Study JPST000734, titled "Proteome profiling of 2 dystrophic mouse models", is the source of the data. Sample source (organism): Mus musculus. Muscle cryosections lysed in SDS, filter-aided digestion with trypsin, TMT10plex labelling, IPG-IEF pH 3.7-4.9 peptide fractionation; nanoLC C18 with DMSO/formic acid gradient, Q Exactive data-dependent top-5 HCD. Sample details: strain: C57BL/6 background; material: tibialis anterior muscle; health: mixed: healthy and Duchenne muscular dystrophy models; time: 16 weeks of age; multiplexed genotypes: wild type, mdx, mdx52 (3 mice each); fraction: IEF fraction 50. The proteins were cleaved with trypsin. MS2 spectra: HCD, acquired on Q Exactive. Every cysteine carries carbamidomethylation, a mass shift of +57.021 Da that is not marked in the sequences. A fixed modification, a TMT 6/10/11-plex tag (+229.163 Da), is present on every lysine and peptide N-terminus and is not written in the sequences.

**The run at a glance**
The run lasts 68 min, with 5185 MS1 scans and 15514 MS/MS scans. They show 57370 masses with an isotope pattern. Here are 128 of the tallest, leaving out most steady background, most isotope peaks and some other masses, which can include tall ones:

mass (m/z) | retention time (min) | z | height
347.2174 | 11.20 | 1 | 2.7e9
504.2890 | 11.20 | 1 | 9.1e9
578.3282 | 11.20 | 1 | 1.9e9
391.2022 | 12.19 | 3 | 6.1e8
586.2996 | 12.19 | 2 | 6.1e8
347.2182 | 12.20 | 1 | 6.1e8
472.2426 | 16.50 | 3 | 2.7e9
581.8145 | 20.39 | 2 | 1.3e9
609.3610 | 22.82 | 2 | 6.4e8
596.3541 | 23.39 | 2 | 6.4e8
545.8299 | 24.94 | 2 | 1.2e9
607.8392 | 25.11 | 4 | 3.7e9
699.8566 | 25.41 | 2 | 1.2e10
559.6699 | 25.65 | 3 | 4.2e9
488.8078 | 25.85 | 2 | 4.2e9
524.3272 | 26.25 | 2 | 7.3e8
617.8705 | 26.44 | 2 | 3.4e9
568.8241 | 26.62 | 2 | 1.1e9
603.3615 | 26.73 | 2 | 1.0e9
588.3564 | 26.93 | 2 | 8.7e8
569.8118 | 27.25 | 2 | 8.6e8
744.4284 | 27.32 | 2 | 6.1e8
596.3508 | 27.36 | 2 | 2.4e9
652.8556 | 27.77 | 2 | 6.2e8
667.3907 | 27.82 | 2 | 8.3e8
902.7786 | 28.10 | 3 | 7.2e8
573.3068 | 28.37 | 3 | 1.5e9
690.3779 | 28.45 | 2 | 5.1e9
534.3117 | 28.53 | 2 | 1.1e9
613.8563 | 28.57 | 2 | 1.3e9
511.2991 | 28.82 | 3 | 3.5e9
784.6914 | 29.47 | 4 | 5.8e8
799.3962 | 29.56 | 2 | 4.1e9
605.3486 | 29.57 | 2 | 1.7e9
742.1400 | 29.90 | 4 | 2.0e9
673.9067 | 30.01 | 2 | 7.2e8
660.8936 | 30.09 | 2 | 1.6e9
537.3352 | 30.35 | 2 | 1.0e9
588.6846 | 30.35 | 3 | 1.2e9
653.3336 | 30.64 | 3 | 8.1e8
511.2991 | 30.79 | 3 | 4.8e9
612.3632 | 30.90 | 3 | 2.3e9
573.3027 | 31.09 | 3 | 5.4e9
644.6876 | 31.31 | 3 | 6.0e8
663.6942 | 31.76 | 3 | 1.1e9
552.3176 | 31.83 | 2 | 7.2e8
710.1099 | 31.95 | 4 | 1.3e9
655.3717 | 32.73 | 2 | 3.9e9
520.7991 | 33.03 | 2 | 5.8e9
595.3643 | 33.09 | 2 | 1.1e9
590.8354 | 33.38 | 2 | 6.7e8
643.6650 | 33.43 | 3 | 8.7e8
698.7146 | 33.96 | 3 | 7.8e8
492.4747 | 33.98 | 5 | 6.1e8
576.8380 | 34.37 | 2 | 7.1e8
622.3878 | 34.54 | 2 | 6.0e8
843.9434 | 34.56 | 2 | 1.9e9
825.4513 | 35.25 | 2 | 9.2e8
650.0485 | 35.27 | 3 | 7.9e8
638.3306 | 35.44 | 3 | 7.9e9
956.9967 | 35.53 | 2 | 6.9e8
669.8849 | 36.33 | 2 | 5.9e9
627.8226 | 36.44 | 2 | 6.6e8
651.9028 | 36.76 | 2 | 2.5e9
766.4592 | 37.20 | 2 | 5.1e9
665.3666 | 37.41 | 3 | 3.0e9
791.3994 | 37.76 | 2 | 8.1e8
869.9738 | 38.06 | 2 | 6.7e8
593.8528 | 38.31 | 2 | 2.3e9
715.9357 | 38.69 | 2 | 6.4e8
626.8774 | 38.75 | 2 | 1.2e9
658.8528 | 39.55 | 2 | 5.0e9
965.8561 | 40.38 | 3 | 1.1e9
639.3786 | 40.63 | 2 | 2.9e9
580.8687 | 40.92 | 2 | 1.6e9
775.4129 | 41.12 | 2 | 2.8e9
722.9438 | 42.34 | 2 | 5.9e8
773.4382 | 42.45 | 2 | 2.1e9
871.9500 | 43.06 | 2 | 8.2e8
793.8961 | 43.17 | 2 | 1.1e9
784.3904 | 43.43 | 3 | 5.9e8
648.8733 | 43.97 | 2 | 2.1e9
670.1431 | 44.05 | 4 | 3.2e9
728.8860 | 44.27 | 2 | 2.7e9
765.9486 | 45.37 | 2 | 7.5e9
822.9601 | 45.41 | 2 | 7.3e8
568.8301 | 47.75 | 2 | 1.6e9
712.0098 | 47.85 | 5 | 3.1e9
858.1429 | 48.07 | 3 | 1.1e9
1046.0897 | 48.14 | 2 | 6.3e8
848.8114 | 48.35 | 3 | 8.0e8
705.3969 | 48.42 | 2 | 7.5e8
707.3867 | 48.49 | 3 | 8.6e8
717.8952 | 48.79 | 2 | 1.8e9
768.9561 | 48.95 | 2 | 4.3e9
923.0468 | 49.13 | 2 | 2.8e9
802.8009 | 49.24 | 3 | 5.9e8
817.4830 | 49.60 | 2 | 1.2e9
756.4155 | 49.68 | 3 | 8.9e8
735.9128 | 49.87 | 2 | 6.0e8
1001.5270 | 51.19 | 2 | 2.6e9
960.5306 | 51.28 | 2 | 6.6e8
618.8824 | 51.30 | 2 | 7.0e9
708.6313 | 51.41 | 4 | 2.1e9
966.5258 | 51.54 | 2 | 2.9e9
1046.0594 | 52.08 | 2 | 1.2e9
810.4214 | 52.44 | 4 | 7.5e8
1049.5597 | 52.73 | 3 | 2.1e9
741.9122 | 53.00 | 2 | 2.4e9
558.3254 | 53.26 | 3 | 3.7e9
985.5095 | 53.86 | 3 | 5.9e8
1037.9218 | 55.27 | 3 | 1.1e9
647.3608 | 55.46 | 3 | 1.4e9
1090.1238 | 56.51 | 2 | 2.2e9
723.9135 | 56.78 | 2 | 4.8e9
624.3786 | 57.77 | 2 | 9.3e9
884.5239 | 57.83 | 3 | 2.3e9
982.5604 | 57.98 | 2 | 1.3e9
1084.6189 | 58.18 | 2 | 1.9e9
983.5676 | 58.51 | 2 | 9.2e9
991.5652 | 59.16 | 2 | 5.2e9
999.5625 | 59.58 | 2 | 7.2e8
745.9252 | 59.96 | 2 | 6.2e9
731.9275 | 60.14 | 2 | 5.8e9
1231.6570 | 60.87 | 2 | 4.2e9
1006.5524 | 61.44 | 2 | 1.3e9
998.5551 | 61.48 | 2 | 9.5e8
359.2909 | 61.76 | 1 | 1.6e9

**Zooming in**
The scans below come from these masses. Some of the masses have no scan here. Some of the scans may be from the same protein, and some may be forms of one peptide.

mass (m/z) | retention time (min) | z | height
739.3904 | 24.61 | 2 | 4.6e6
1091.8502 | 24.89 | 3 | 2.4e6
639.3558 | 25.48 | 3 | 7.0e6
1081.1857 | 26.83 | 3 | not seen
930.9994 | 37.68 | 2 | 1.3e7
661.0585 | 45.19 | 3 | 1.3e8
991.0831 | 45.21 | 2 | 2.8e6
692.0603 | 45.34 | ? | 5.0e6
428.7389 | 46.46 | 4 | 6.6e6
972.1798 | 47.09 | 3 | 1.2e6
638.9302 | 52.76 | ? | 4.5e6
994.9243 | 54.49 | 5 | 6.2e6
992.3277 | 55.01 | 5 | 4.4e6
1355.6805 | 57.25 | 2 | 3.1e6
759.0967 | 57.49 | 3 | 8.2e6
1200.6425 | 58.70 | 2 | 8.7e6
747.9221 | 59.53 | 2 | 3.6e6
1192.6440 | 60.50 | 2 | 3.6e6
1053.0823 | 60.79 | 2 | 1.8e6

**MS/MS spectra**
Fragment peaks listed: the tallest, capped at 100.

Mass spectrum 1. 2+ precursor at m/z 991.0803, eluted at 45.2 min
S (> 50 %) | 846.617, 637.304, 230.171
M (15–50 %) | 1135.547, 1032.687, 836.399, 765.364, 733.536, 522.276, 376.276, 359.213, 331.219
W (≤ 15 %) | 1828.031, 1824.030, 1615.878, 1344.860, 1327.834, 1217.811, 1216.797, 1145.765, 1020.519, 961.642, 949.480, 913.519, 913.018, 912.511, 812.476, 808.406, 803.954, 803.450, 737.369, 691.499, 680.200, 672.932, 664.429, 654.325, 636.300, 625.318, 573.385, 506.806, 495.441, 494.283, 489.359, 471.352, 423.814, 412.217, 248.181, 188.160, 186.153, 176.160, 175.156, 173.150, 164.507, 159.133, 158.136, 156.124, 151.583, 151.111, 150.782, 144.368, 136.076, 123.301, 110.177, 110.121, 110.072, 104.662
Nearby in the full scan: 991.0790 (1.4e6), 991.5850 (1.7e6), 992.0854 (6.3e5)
Rank 1: EYDQALADLKK
Probability correct: 0.99
Annotated peaks: 376.276 -> y1, 733.536 -> y2, 846.617 -> y3, 961.642 -> y4, 1032.687 -> y5, 1145.765 -> y6, 573.385 -> y6++, 1216.797 -> y7, 1344.860 -> y8, 672.932 -> y8++, 359.213 -> b1, 522.276 -> b2, 637.304 -> b3, 765.364 -> b4, 836.399 -> b5, 949.480 -> b6, 1020.519 -> b7, 1135.547 -> b8, 803.450 -> b10++, 1327.834 -> y8-NH3, 331.219 -> a1, 494.283 -> a2, 737.369 -> a4, 808.406 -> a5, 471.352 -> internal LK, 136.076 -> imm. Y, 230.171 -> intact tag, 803.954 -> b10++ isotope, 1217.811 -> y7 isotope

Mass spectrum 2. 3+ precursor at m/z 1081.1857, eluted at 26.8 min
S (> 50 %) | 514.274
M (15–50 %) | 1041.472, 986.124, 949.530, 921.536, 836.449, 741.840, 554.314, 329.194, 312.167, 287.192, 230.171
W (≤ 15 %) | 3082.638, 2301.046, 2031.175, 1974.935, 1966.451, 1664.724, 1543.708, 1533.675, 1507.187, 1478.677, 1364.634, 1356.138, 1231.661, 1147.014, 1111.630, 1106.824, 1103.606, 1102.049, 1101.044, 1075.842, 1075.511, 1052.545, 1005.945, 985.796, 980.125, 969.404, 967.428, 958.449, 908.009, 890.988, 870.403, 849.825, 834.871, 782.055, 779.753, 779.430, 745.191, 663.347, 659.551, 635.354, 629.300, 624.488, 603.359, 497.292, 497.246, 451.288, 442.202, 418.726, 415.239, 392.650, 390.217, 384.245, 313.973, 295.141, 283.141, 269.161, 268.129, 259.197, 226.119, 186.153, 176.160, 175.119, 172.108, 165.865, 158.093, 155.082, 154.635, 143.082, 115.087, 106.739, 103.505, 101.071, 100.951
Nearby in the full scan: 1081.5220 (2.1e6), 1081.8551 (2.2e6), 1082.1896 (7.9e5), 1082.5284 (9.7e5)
Rank 1: GPP[+15.9949]GPQGLPGQP[+15.9949]GTAGEP[+15.9949]GRDGNPGSDGQPGR
Probability correct: 0.75
Annotated peaks: 175.119 -> y1, 329.194 -> y3, 514.274 -> y5, 629.300 -> y6, 870.403 -> y9, 1041.472 -> y11, 741.840 -> y15++, 834.871 -> y17++, 1005.945 -> y21++, 1147.014 -> y24++, 985.796 -> y31+++, 287.192 -> b1, 384.245 -> b2, 497.292 -> b3, 554.314 -> b4, 779.430 -> b6, 836.449 -> b7, 949.530 -> b8, 1103.606 -> b10, 1231.661 -> b11, 1101.044 -> b21++, 1364.634 -> b27++, 158.093 -> y1-NH3, 312.167 -> y3-NH3, 497.246 -> y5-NH3, 967.428 -> y10-NH3, 1356.138 -> b27-NH3++, 259.197 -> a1, 921.536 -> a8, 1075.511 -> prec-NH3+++, 155.082 -> internal GP, 226.119 -> internal PQ, 268.129 -> internal PP[+15.9949]G, 283.141 -> internal GPQ, 442.202 -> internal P[+15.9949]GRD, 101.071 -> imm. Q, 230.171 -> intact tag, 986.124 -> y31+++ isotope, 1075.842 -> prec-NH3+++ isotope

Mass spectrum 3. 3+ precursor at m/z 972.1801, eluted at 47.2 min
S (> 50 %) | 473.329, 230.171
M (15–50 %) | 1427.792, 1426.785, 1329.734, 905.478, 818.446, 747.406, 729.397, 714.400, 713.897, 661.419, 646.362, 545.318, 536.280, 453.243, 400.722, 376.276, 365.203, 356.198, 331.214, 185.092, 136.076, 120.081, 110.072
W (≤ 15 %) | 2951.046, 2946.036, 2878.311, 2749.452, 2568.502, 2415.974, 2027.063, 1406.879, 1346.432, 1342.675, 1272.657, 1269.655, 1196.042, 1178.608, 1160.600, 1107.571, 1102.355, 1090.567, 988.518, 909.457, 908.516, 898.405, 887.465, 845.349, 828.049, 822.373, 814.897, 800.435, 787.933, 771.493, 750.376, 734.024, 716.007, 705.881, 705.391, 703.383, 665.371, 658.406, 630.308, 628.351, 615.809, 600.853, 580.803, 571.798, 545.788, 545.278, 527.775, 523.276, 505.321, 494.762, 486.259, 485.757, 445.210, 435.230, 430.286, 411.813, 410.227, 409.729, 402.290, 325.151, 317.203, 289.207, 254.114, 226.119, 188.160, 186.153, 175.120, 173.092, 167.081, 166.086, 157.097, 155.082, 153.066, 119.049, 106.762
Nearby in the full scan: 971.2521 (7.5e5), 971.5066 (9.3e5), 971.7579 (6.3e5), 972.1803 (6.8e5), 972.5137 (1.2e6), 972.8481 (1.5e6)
Rank 1: SLDTTASTTAYFPPGATLNDREK
Probability correct: 0.99
Annotated peaks: 376.276 -> y1, 505.321 -> y2, 661.419 -> y3, 331.214 -> y3++, 1329.734 -> y10, 665.371 -> y10++, 1426.785 -> y11, 713.897 -> y11++, 317.203 -> b1, 430.286 -> b2, 545.318 -> b3, 646.362 -> b4, 747.406 -> b5, 818.446 -> b6, 905.478 -> b7, 1107.571 -> b9, 1178.608 -> b10, 705.391 -> y11-NH3++, 628.351 -> b4-H2O, 729.397 -> b5-H2O, 800.435 -> b6-H2O, 887.465 -> b7-H2O, 988.518 -> b8-H2O, 1160.600 -> b10-H2O, 289.207 -> a1, 402.290 -> a2, 226.119 -> internal PGA, 120.081 -> imm. F, 136.076 -> imm. Y, 230.171 -> intact tag, 714.400 -> y11++ isotope, 1427.792 -> y11 isotope

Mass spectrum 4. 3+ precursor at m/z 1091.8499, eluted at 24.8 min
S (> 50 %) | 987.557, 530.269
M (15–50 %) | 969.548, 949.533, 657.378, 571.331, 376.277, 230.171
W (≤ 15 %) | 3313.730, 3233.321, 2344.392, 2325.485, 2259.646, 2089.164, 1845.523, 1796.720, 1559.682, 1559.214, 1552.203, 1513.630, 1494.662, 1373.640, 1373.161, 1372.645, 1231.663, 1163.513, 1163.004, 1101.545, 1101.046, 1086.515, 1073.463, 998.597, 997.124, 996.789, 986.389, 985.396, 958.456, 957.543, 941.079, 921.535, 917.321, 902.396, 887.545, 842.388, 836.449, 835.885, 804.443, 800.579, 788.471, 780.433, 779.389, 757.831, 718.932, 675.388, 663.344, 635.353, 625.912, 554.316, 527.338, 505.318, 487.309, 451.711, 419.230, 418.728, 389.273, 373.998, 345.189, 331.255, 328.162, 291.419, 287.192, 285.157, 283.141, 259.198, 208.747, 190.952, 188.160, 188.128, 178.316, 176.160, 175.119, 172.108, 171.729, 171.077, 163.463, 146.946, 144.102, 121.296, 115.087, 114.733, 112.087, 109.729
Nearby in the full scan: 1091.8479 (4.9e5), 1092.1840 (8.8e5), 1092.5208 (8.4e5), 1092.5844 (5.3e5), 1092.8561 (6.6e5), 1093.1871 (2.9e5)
Rank 1: GPP[+15.9949]GPQGLPGQP[+15.9949]GTAGEP[+15.9949]GRDGNP[+15.9949]GSDGQP[+15.9949]GR
Probability correct: 0.35
Annotated peaks: 175.119 -> y1, 345.189 -> y3, 530.269 -> y5, 902.396 -> y9, 1073.463 -> y11, 757.831 -> y15++, 1163.004 -> y24++, 287.192 -> b1, 554.316 -> b4, 836.449 -> b7, 949.533 -> b8, 1231.663 -> b11, 1101.046 -> b21++, 1372.645 -> b27++, 328.162 -> y3-NH3, 259.198 -> a1, 921.535 -> a8, 283.141 -> internal GPQ, 112.087 -> imm. R-NH3, 230.171 -> intact tag, 1163.513 -> y24++ isotope

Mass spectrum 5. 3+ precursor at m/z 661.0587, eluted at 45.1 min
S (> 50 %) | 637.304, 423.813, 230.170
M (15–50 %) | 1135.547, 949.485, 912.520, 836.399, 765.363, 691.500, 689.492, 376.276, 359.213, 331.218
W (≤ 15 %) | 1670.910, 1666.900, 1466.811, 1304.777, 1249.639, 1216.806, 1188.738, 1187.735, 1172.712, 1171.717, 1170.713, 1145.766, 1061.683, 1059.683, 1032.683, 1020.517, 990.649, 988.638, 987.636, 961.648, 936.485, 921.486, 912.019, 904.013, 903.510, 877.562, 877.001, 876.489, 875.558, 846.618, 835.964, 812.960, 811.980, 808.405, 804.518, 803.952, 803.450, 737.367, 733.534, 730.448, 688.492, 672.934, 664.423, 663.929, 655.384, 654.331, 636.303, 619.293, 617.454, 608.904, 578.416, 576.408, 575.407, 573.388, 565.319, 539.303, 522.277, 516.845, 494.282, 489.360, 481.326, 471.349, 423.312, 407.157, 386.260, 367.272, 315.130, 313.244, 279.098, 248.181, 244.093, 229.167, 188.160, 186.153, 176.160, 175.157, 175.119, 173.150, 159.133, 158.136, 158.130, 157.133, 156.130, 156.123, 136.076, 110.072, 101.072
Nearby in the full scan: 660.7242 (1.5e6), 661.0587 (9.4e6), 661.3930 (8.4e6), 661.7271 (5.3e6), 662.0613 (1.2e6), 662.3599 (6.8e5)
The same neutral mass as scan 1, in a different charge state and at about the same time. Shared peaks include scan 1's y2, y3, y4, y5, y6, y6++, y7 and y8++.
Rank 1: EYDQALADLKK
Probability correct: 0.99
Annotated peaks: 376.276 -> y1, 733.534 -> y2, 367.272 -> y2++, 846.618 -> y3, 423.813 -> y3++, 961.648 -> y4, 481.326 -> y4++, 1032.683 -> y5, 516.845 -> y5++, 1145.766 -> y6, 573.388 -> y6++, 1216.806 -> y7, 608.904 -> y7++, 672.934 -> y8++, 730.448 -> y9++, 811.980 -> y10++, 359.213 -> b1, 522.277 -> b2, 637.304 -> b3, 765.363 -> b4, 836.399 -> b5, 949.485 -> b6, 1020.517 -> b7, 1135.547 -> b8, 803.450 -> b10++, 663.929 -> y8-H2O++, 664.423 -> y8-NH3++, 619.293 -> b3-H2O, 331.218 -> a1, 494.282 -> a2, 737.367 -> a4, 808.405 -> a5, 921.486 -> a6, 655.384 -> prec-NH3+++, 244.093 -> internal DQ, 279.098 -> internal YD, 315.130 -> internal DQA, 407.157 -> internal YDQ, 471.349 -> internal LK, 101.072 -> imm. Q, 136.076 -> imm. Y, 230.170 -> intact tag, 803.952 -> b10++ isotope

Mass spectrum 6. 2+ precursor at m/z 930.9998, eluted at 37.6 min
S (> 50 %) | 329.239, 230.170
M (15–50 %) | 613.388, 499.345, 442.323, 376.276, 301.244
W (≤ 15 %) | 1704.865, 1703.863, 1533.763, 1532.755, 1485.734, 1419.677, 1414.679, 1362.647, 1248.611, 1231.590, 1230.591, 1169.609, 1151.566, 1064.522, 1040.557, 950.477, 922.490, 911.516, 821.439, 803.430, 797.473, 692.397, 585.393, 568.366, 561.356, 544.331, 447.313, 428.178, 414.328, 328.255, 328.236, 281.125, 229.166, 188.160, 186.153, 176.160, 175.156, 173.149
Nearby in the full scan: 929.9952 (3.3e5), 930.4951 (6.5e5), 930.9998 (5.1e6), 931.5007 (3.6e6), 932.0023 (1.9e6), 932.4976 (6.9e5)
Rank 1: VLGNPSNEEMNAK
Probability correct: 0.99
Annotated peaks: 376.276 -> y1, 447.313 -> y2, 561.356 -> y3, 692.397 -> y4, 821.439 -> y5, 950.477 -> y6, 1064.522 -> y7, 1151.566 -> y8, 1248.611 -> y9, 1362.647 -> y10, 1419.677 -> y11, 1532.755 -> y12, 329.239 -> b1, 442.323 -> b2, 499.345 -> b3, 613.388 -> b4, 797.473 -> b6, 911.516 -> b7, 1040.557 -> b8, 1169.609 -> b9, 1414.679 -> b11, 1485.734 -> b12, 544.331 -> y3-NH3, 803.430 -> y5-H2O, 1230.591 -> y9-H2O, 1231.590 -> y9-NH3, 301.244 -> a1, 414.328 -> a2, 585.393 -> a4, 922.490 -> prec-NH3++, 428.178 -> internal PSNE, 230.170 -> intact tag, 1533.763 -> y12 isotope

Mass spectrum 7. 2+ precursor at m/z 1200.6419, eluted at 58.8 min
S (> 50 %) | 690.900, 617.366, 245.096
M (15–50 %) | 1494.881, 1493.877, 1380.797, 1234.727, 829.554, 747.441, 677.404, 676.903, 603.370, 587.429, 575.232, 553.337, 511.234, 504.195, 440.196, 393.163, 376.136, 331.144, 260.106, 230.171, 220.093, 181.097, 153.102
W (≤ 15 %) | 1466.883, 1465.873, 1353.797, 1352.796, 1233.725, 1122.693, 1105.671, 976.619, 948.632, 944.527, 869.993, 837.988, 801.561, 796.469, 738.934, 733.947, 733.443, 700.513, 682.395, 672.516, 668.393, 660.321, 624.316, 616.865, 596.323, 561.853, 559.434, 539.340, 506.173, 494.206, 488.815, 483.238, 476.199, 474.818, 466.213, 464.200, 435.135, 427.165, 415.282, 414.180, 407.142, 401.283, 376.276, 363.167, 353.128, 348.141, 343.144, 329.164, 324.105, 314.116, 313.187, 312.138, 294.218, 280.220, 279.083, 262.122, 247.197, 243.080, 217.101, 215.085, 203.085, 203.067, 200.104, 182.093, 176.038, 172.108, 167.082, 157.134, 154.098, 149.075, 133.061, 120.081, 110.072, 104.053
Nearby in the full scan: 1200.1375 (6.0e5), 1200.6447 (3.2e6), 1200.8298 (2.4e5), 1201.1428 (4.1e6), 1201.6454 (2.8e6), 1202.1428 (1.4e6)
Rank 1: KIEFEQFLPM[+15.9949]MQAISN
Probability correct: 0.50
Other contenders: KIEFEQFLPMM[+15.9949]QAISN - 0.50
Annotated peaks (best match): 133.061 -> y1, 220.093 -> y2, 587.429 -> b1, 700.513 -> b2, 829.554 -> b3, 976.619 -> b4, 1105.671 -> b5, 1233.725 -> b6, 1380.797 -> b7, 1493.877 -> b8, 747.441 -> b8++, 203.067 -> y2-NH3, 738.934 -> b8-NH3++, 559.434 -> a1, 672.516 -> a2, 801.561 -> a3, 948.632 -> a4, 1352.796 -> a7, 313.187 -> internal QAI, 331.144 -> internal MQA, 376.136 -> internal PM[+15.9949]M, 407.142 -> internal M[+15.9949]MQ, 504.195 -> internal PM[+15.9949]MQ, 575.232 -> internal PM[+15.9949]MQA, 104.053 -> imm. M, 120.081 -> imm. F, 230.171 -> intact tag, 1234.727 -> b6 isotope, 1353.797 -> a7 isotope, 1494.881 -> b8 isotope

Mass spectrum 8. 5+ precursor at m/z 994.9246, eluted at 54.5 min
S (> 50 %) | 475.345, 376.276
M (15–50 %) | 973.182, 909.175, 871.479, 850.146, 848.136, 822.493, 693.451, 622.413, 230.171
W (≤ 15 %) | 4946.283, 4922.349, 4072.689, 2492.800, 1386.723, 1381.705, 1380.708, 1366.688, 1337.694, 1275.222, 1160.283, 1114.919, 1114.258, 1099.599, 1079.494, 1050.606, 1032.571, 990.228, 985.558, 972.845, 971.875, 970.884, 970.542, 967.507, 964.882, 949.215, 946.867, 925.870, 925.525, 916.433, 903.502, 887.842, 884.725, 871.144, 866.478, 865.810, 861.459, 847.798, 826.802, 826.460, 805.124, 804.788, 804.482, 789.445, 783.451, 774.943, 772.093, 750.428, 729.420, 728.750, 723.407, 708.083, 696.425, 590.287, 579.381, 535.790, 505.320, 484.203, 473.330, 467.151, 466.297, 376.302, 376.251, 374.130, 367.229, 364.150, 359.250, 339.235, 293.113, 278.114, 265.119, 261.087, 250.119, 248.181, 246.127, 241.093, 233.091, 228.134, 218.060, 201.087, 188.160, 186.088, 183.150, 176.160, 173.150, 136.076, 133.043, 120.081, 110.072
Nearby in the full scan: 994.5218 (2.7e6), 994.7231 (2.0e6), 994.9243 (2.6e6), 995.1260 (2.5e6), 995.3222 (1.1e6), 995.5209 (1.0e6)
Rank 1: HVLATLGEKM[+31.9898]KEEEVEALLAGQEDSNGCINYEAFVK
Probability correct: 0.30
Annotated peaks: 376.276 -> y1, 475.345 -> y2, 622.413 -> y3, 693.451 -> y4, 822.493 -> y5, 985.558 -> y6, 1099.599 -> y7, 367.229 -> b1, 466.297 -> b2, 579.381 -> b3, 1050.606 -> b8, 729.420 -> b13+++, 990.228 -> b21+++, 359.250 -> y1-NH3, 804.482 -> y5-H2O, 339.235 -> a1, 186.088 -> internal GQ, 201.087 -> internal EA, 218.060 -> internal GC, 228.134 -> internal IN, 250.119 -> internal NY-CO, 265.119 -> internal YE-CO, 278.114 -> internal NY, 293.113 -> internal YE, 364.150 -> internal YEA, 374.130 -> internal DSNG, 110.072 -> imm. H, 120.081 -> imm. F, 133.043 -> imm. C(cam), 136.076 -> imm. Y, 230.171 -> intact tag

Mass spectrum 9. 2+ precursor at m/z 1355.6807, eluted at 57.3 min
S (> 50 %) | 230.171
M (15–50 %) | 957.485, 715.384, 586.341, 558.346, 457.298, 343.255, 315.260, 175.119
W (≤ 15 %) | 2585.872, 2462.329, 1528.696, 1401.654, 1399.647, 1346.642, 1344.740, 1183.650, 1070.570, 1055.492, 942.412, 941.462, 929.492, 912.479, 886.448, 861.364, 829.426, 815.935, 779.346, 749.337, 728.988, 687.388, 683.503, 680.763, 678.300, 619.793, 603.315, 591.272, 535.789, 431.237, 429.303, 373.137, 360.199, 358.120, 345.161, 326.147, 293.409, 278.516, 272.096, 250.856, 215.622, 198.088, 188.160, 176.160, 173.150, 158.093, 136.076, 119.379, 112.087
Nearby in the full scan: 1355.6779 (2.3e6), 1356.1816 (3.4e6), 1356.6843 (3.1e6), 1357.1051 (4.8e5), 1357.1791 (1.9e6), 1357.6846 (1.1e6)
Rank 1: LNEENGALLQCALLYTSCAGQR
Probability correct: 0.99
Annotated peaks: 175.119 -> y1, 360.199 -> y3, 431.237 -> y4, 591.272 -> y5, 678.300 -> y6, 779.346 -> y7, 942.412 -> y8, 1055.492 -> y9, 1399.647 -> y12, 941.462 -> y17++, 343.255 -> b1, 457.298 -> b2, 586.341 -> b3, 715.384 -> b4, 829.426 -> b5, 886.448 -> b6, 957.485 -> b7, 1070.570 -> b8, 1183.650 -> b9, 158.093 -> y1-NH3, 315.260 -> a1, 429.303 -> a2, 558.346 -> a3, 687.388 -> a4, 929.492 -> a7, 345.161 -> internal CAL, 373.137 -> internal NEE, 112.087 -> imm. R-NH3, 136.076 -> imm. Y, 230.171 -> intact tag

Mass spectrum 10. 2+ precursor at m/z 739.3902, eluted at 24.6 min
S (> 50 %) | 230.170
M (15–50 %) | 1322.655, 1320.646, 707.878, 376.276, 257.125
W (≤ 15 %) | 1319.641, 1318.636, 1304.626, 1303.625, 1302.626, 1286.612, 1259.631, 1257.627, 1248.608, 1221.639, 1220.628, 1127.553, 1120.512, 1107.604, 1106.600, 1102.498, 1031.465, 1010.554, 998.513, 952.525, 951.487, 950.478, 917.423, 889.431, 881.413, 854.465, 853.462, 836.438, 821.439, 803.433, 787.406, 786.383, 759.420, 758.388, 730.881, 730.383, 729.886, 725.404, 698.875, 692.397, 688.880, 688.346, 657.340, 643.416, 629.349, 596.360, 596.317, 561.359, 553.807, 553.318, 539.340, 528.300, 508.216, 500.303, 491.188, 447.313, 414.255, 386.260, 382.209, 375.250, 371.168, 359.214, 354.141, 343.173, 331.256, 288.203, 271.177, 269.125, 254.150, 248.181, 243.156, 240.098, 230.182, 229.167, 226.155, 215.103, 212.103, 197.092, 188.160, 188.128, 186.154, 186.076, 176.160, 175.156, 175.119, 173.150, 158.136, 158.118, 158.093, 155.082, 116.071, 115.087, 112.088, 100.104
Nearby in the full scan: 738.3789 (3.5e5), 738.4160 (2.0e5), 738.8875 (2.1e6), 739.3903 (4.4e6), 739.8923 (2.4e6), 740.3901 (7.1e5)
Compared with scan 6, this peptide measures about 383.22 Da lighter. Shared peaks include scan 6's y1, y2, y3, y4, y5 and y6. Shifted by that mass: scan 6's b6 to 414.255 (b2 here), b7 to 528.300 (b3 here), b8 to 657.340 (b4 here), b9 to 786.383 (b5 here), b11 to 1031.465 (b7 here).
Rank 1: PSNEEMNAK
Probability correct: 0.99
Annotated peaks: 376.276 -> y1, 447.313 -> y2, 561.359 -> y3, 692.397 -> y4, 821.439 -> y5, 950.478 -> y6, 414.255 -> b2, 528.300 -> b3, 657.340 -> b4, 786.383 -> b5, 917.423 -> b6, 1031.465 -> b7, 1102.498 -> b8, 803.433 -> y5-H2O, 386.260 -> a2, 500.303 -> a3, 629.349 -> a4, 758.388 -> a5, 889.431 -> a6, 730.383 -> prec-H2O++, 730.881 -> prec-NH3++, 230.170 -> intact tag, 951.487 -> y6 isotope

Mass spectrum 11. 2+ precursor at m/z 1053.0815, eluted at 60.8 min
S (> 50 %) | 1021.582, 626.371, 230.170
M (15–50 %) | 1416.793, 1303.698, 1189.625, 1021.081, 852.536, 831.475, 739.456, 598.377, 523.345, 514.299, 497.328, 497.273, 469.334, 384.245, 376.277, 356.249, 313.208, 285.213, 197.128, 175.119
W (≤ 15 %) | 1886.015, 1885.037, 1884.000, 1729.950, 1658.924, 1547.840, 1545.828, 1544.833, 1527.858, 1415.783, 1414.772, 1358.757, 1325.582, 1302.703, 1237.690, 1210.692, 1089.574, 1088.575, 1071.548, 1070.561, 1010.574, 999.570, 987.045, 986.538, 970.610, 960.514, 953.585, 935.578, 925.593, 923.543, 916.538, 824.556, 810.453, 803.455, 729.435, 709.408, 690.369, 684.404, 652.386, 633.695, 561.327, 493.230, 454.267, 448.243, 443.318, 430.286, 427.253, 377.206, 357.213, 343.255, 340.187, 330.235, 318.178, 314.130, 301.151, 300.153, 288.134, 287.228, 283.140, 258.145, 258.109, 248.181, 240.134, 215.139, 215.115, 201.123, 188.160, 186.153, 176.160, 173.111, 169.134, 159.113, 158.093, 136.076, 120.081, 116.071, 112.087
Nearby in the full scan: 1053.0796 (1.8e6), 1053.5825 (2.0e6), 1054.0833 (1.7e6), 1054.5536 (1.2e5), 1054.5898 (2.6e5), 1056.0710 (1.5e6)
Rank 1: M[+15.9949]ALELLTQEFGIPVE[+14.0157]R
Probability correct: 0.90
Annotated peaks: 175.119 -> y1, 318.178 -> y2, 514.299 -> y4, 684.404 -> y6, 831.475 -> y7, 960.514 -> y8, 1088.575 -> y9, 1189.625 -> y10, 1302.703 -> y11, 1415.783 -> y12, 1544.833 -> y13, 377.206 -> b1, 448.243 -> b2, 561.327 -> b3, 690.369 -> b4, 803.455 -> b5, 916.538 -> b6, 158.093 -> y1-NH3, 301.151 -> y2-NH3, 497.273 -> y4-NH3, 1070.561 -> y9-H2O, 1071.548 -> y9-NH3, 384.245 -> b2-CH4SO, 497.328 -> b3-CH4SO, 626.371 -> b4-CH4SO, 739.456 -> b5-CH4SO, 852.536 -> b6-CH4SO, 953.585 -> b7-CH4SO, 999.570 -> b7-H2O, 1210.692 -> b9-CH4SO, 1414.772 -> b11-CH4SO, 1527.858 -> b12-CH4SO, 1021.081 -> prec-CH4SO++, 340.187 -> internal PVE[+14.0157], 427.253 -> internal ALEL, 112.087 -> imm. R-NH3, 120.081 -> imm. F, 230.170 -> intact tag, 1021.582 -> prec-CH4SO++ isotope, 1416.793 -> y12 isotope

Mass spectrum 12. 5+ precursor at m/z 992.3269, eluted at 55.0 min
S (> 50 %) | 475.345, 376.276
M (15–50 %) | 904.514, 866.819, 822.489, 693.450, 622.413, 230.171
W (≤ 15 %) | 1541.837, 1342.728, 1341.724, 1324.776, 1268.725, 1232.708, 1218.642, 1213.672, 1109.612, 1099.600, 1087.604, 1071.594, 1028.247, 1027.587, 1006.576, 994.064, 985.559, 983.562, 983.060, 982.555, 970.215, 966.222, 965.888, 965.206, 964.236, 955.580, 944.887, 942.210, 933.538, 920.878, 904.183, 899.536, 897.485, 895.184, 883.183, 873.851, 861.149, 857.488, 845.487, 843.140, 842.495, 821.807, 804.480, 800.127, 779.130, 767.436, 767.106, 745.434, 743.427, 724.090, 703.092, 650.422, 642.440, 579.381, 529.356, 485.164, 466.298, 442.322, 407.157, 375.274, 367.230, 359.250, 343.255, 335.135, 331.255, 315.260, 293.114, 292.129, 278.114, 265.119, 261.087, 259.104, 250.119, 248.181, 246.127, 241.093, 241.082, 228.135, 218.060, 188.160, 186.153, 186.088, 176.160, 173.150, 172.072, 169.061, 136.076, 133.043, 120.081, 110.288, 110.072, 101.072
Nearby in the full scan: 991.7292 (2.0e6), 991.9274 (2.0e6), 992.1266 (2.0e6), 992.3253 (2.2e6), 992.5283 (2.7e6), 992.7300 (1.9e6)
Rank 1: HVLATLGEKM[+15.9949]KEEEVEALLAGQEDSN[+0.9840]GCINYEAFVK via the M+2 peak
Probability correct: 0.60
Other contenders: HVLATLGEKM[+15.9949]KEEEVEALLAGQEDSNGCINYEAFVK via the M+3 peak - 0.20
Annotated peaks (best match): 376.276 -> y1, 475.345 -> y2, 622.413 -> y3, 693.450 -> y4, 822.489 -> y5, 985.559 -> y6, 1099.600 -> y7, 367.230 -> b1, 466.298 -> b2, 579.381 -> b3, 650.422 -> b4, 724.090 -> b13+++, 767.106 -> b14+++, 800.127 -> b15+++, 843.140 -> b16+++, 866.819 -> b17+++, 904.514 -> b18+++, 942.210 -> b19+++, 965.888 -> b20+++, 1027.587 -> b22+++, 359.250 -> y1-NH3, 804.480 -> y5-H2O, 186.088 -> internal GQ, 218.060 -> internal GC, 228.135 -> internal IN, 250.119 -> internal NY-CO, 265.119 -> internal YE-CO, 278.114 -> internal NY, 293.114 -> internal YE, 407.157 -> internal NYE, 101.072 -> imm. Q, 110.072 -> imm. H, 120.081 -> imm. F, 133.043 -> imm. C(cam), 136.076 -> imm. Y, 230.171 -> intact tag, 767.436 -> b14+++ isotope, 966.222 -> b20+++ isotope

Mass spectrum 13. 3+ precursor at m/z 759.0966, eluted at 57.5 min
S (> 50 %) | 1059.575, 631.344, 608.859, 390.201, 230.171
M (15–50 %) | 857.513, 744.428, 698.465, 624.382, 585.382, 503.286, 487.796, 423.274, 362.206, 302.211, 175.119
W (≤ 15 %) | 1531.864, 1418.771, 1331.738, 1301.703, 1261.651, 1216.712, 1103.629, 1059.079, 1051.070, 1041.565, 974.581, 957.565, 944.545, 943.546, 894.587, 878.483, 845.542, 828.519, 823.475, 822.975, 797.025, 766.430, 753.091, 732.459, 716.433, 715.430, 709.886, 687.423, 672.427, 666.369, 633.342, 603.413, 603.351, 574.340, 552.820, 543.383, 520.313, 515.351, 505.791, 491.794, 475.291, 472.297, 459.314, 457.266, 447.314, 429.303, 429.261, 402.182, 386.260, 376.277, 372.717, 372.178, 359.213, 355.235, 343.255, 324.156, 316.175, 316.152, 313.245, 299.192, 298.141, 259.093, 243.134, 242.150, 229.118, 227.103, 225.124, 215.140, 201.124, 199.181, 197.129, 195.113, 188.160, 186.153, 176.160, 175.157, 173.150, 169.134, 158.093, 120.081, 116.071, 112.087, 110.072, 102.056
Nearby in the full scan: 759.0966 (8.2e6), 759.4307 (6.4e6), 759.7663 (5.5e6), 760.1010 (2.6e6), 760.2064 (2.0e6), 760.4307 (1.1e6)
Rank 1: CLQLLSDLEELEAKR
Probability correct: 0.99
Annotated peaks: 175.119 -> y1, 603.413 -> y3, 302.211 -> y3++, 732.459 -> y4, 845.542 -> y5, 423.274 -> y5++, 974.581 -> y6, 487.796 -> y6++, 1103.629 -> y7, 1216.712 -> y8, 608.859 -> y8++, 1331.738 -> y9, 666.369 -> y9++, 1418.771 -> y10, 709.886 -> y10++, 1531.864 -> y11, 766.430 -> y11++, 822.975 -> y12++, 943.546 -> y14++, 390.201 -> b1, 503.286 -> b2, 631.344 -> b3, 744.428 -> b4, 857.513 -> b5, 944.545 -> b6, 1059.575 -> b7, 1301.703 -> b9, 158.093 -> y1-NH3, 515.351 -> y2-NH3, 715.430 -> y4-NH3, 828.519 -> y5-NH3, 957.565 -> y6-NH3, 878.483 -> y13-NH3++, 1041.565 -> b7-H2O, 362.206 -> a1, 475.291 -> a2, 603.351 -> a3, 716.433 -> a4, 753.091 -> prec-H2O+++, 201.124 -> internal LS, 215.140 -> internal LE-CO, 225.124 -> internal LE-H2O, 229.118 -> internal DL, 242.150 -> internal LQ, 243.134 -> internal LE, 259.093 -> internal EE, 298.141 -> internal LSD-H2O, 316.152 -> internal LSD, 355.235 -> internal LQL, 372.178 -> internal LEE, 429.303 -> internal AK, 102.056 -> imm. E, 112.087 -> imm. R-NH3, 230.171 -> intact tag, 823.475 -> y12++ isotope

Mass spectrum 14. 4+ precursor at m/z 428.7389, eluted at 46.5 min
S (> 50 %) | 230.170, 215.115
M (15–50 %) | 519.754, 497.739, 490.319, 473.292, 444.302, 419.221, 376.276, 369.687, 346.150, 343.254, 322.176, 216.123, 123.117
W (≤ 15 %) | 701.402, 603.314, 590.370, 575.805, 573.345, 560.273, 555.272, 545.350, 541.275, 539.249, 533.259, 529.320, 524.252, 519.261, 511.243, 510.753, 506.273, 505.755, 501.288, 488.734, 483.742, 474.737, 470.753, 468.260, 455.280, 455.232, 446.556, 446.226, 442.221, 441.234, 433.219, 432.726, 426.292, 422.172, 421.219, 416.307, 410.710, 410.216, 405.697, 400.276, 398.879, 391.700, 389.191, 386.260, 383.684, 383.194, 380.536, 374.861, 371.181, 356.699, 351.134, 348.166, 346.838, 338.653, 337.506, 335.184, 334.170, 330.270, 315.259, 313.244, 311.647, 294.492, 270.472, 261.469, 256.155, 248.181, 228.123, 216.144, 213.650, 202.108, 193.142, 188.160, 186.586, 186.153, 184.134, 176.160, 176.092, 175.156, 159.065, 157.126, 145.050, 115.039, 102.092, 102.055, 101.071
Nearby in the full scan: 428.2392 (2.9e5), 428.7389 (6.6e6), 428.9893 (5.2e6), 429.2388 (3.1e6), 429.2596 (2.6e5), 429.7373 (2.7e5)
Rank 1: LTEQAVEAINK with a calcium ion in place of two protons (+37.947 Da); the site is not settled
Probability correct: 0.90
Annotated peaks: 376.276 -> y1, 490.319 -> y2, 421.219 -> y5++, 470.753 -> y6++, 506.273 -> y7++, 343.254 -> b1, 444.302 -> b2, 573.345 -> b3, 701.402 -> b4, 473.292 -> y2-NH3, 426.292 -> b2-H2O, 315.259 -> a1, 416.307 -> a2, 545.350 -> a3, 101.071 -> imm. Q, 102.055 -> imm. E, 230.170 -> intact tag

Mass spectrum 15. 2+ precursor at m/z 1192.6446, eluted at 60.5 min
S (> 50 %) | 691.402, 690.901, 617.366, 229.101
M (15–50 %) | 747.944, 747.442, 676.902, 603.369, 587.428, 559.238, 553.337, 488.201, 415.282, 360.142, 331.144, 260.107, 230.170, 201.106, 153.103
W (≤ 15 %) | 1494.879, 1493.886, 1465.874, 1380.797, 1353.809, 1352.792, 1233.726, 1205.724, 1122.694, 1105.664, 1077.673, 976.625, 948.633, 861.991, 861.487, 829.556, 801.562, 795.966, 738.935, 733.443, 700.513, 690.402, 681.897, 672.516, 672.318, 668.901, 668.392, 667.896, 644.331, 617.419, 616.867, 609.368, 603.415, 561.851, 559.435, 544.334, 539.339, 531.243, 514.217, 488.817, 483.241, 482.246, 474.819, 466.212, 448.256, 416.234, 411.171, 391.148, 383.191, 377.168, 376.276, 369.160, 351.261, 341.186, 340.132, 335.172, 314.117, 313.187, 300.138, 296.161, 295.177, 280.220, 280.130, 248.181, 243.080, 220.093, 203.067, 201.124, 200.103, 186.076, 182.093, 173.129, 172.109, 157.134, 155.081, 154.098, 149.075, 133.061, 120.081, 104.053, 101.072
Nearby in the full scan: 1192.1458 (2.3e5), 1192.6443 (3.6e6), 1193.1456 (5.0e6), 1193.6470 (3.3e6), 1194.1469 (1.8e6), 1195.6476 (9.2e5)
Rank 1: KIEFEQFLPMMQAISN
Probability correct: 0.99
Annotated peaks: 133.061 -> y1, 220.093 -> y2, 587.428 -> b1, 700.513 -> b2, 829.556 -> b3, 976.625 -> b4, 1105.664 -> b5, 1233.726 -> b6, 1380.797 -> b7, 1493.886 -> b8, 747.442 -> b8++, 795.966 -> b9++, 861.487 -> b10++, 203.067 -> y2-NH3, 738.935 -> b8-NH3++, 559.435 -> a1, 672.516 -> a2, 801.562 -> a3, 948.633 -> a4, 1077.673 -> a5, 1205.724 -> a6, 1352.792 -> a7, 1465.874 -> a8, 101.072 -> imm. Q, 104.053 -> imm. M, 120.081 -> imm. F, 230.170 -> intact tag, 747.944 -> b8++ isotope, 861.991 -> b10++ isotope, 1494.879 -> b8 isotope

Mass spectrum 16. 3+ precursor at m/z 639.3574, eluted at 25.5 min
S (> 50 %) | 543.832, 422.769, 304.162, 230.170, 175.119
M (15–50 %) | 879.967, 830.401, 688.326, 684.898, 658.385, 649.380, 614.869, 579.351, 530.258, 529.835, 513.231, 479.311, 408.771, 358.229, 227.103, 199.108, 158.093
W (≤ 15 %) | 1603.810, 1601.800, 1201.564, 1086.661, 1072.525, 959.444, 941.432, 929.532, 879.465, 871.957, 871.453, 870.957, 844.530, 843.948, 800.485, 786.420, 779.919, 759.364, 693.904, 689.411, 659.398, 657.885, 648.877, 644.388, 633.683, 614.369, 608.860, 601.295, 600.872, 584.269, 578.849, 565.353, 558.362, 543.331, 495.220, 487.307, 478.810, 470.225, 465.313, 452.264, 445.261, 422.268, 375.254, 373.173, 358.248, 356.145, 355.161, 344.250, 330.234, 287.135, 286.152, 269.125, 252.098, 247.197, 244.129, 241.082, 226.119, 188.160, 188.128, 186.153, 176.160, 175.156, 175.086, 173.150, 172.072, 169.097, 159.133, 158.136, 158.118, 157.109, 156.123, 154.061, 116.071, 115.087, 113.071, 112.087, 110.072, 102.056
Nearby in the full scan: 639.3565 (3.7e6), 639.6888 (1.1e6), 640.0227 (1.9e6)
Rank 1: QKELEAASAPEER
Probability correct: 0.99
Annotated peaks: 175.119 -> y1, 304.162 -> y2, 530.258 -> y4, 601.295 -> y5, 688.326 -> y6, 759.364 -> y7, 830.401 -> y8, 959.444 -> y9, 1072.525 -> y10, 1201.564 -> y11, 779.919 -> y12++, 358.229 -> b1, 358.248 -> b2++, 844.530 -> b3, 422.769 -> b3++, 479.311 -> b4++, 1086.661 -> b5, 543.832 -> b5++, 579.351 -> b6++, 614.869 -> b7++, 658.385 -> b8++, 693.904 -> b9++, 157.109 -> y1-H2O, 158.093 -> y1-NH3, 286.152 -> y2-H2O, 287.135 -> y2-NH3, 513.231 -> y4-NH3, 584.269 -> y5-NH3, 941.432 -> y9-H2O, 649.380 -> b8-H2O++, 684.898 -> b9-H2O++, 330.234 -> a1, 633.683 -> prec-NH3+++, 169.097 -> internal AP, 199.108 -> internal PE-CO, 227.103 -> internal PE, 356.145 -> internal PEE, 487.307 -> internal KE, 102.056 -> imm. E, 112.087 -> imm. R-NH3, 230.170 -> intact tag

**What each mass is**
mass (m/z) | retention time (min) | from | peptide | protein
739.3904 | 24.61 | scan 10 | PSNEEMNAK | Myl1
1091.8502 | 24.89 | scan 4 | GPP[+15.9949]GPQGLPGQP[+15.9949]GTAGEP[+15.9949]GRDGNP[+15.9949]GSDGQP[+15.9949]GR (only a guess) | Col3a1, if the peptide is right
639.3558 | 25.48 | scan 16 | QKELEAASAPEER | Eif4g3
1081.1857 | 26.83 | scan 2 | GPP[+15.9949]GPQGLPGQP[+15.9949]GTAGEP[+15.9949]GRDGNPGSDGQPGR (uncertain) | Col3a1, if the peptide is right
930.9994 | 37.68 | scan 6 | VLGNPSNEEMNAK | Myl1
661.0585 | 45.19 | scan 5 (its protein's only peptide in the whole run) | EYDQALADLKK | Ppid (rests on one peptide)
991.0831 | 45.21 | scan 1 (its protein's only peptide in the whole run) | EYDQALADLKK | Ppid (rests on one peptide)
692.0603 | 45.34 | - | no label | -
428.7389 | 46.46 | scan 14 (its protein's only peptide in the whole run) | LTEQAVEAINK with a calcium ion in place of two protons (+37.947 Da); the site is not settled | Cpped1 (rests on one peptide)
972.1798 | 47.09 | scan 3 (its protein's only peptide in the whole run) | SLDTTASTTAYFPPGATLNDREK | Dnajc10 (rests on one peptide)
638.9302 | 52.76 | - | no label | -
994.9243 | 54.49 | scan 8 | HVLATLGEKM[+31.9898]KEEEVEALLAGQEDSNGCINYEAFVK (only a guess) | Myl1, if the peptide is right
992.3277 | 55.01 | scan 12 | HVLATLGEKM[+15.9949]KEEEVEALLAGQEDSN[+0.9840]GCINYEAFVK via the M+2 peak (uncertain) | Myl1, if the peptide is right
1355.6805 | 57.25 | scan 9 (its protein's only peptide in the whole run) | LNEENGALLQCALLYTSCAGQR | Sec24c (rests on one peptide)
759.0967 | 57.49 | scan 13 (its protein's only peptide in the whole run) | CLQLLSDLEELEAKR | Vma22 (rests on one peptide)
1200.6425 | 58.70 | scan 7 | KIEFEQFLPM[+15.9949]MQAISN (site uncertain) | Myl1
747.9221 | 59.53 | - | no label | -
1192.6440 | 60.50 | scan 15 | KIEFEQFLPMMQAISN | Myl1
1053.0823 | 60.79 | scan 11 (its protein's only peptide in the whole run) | M[+15.9949]ALELLTQEFGIPVE[+14.0157]R | Aars1 (rests on one peptide)

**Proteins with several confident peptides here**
- Scans 6, 7, 10 and 15: 3 peptides of Myosin light chain 1/3, skeletal muscle isoform (Myl1, P05977). These scans cover residues 88-116 of its 188 residues. Scans 8 and 12 may belong here too.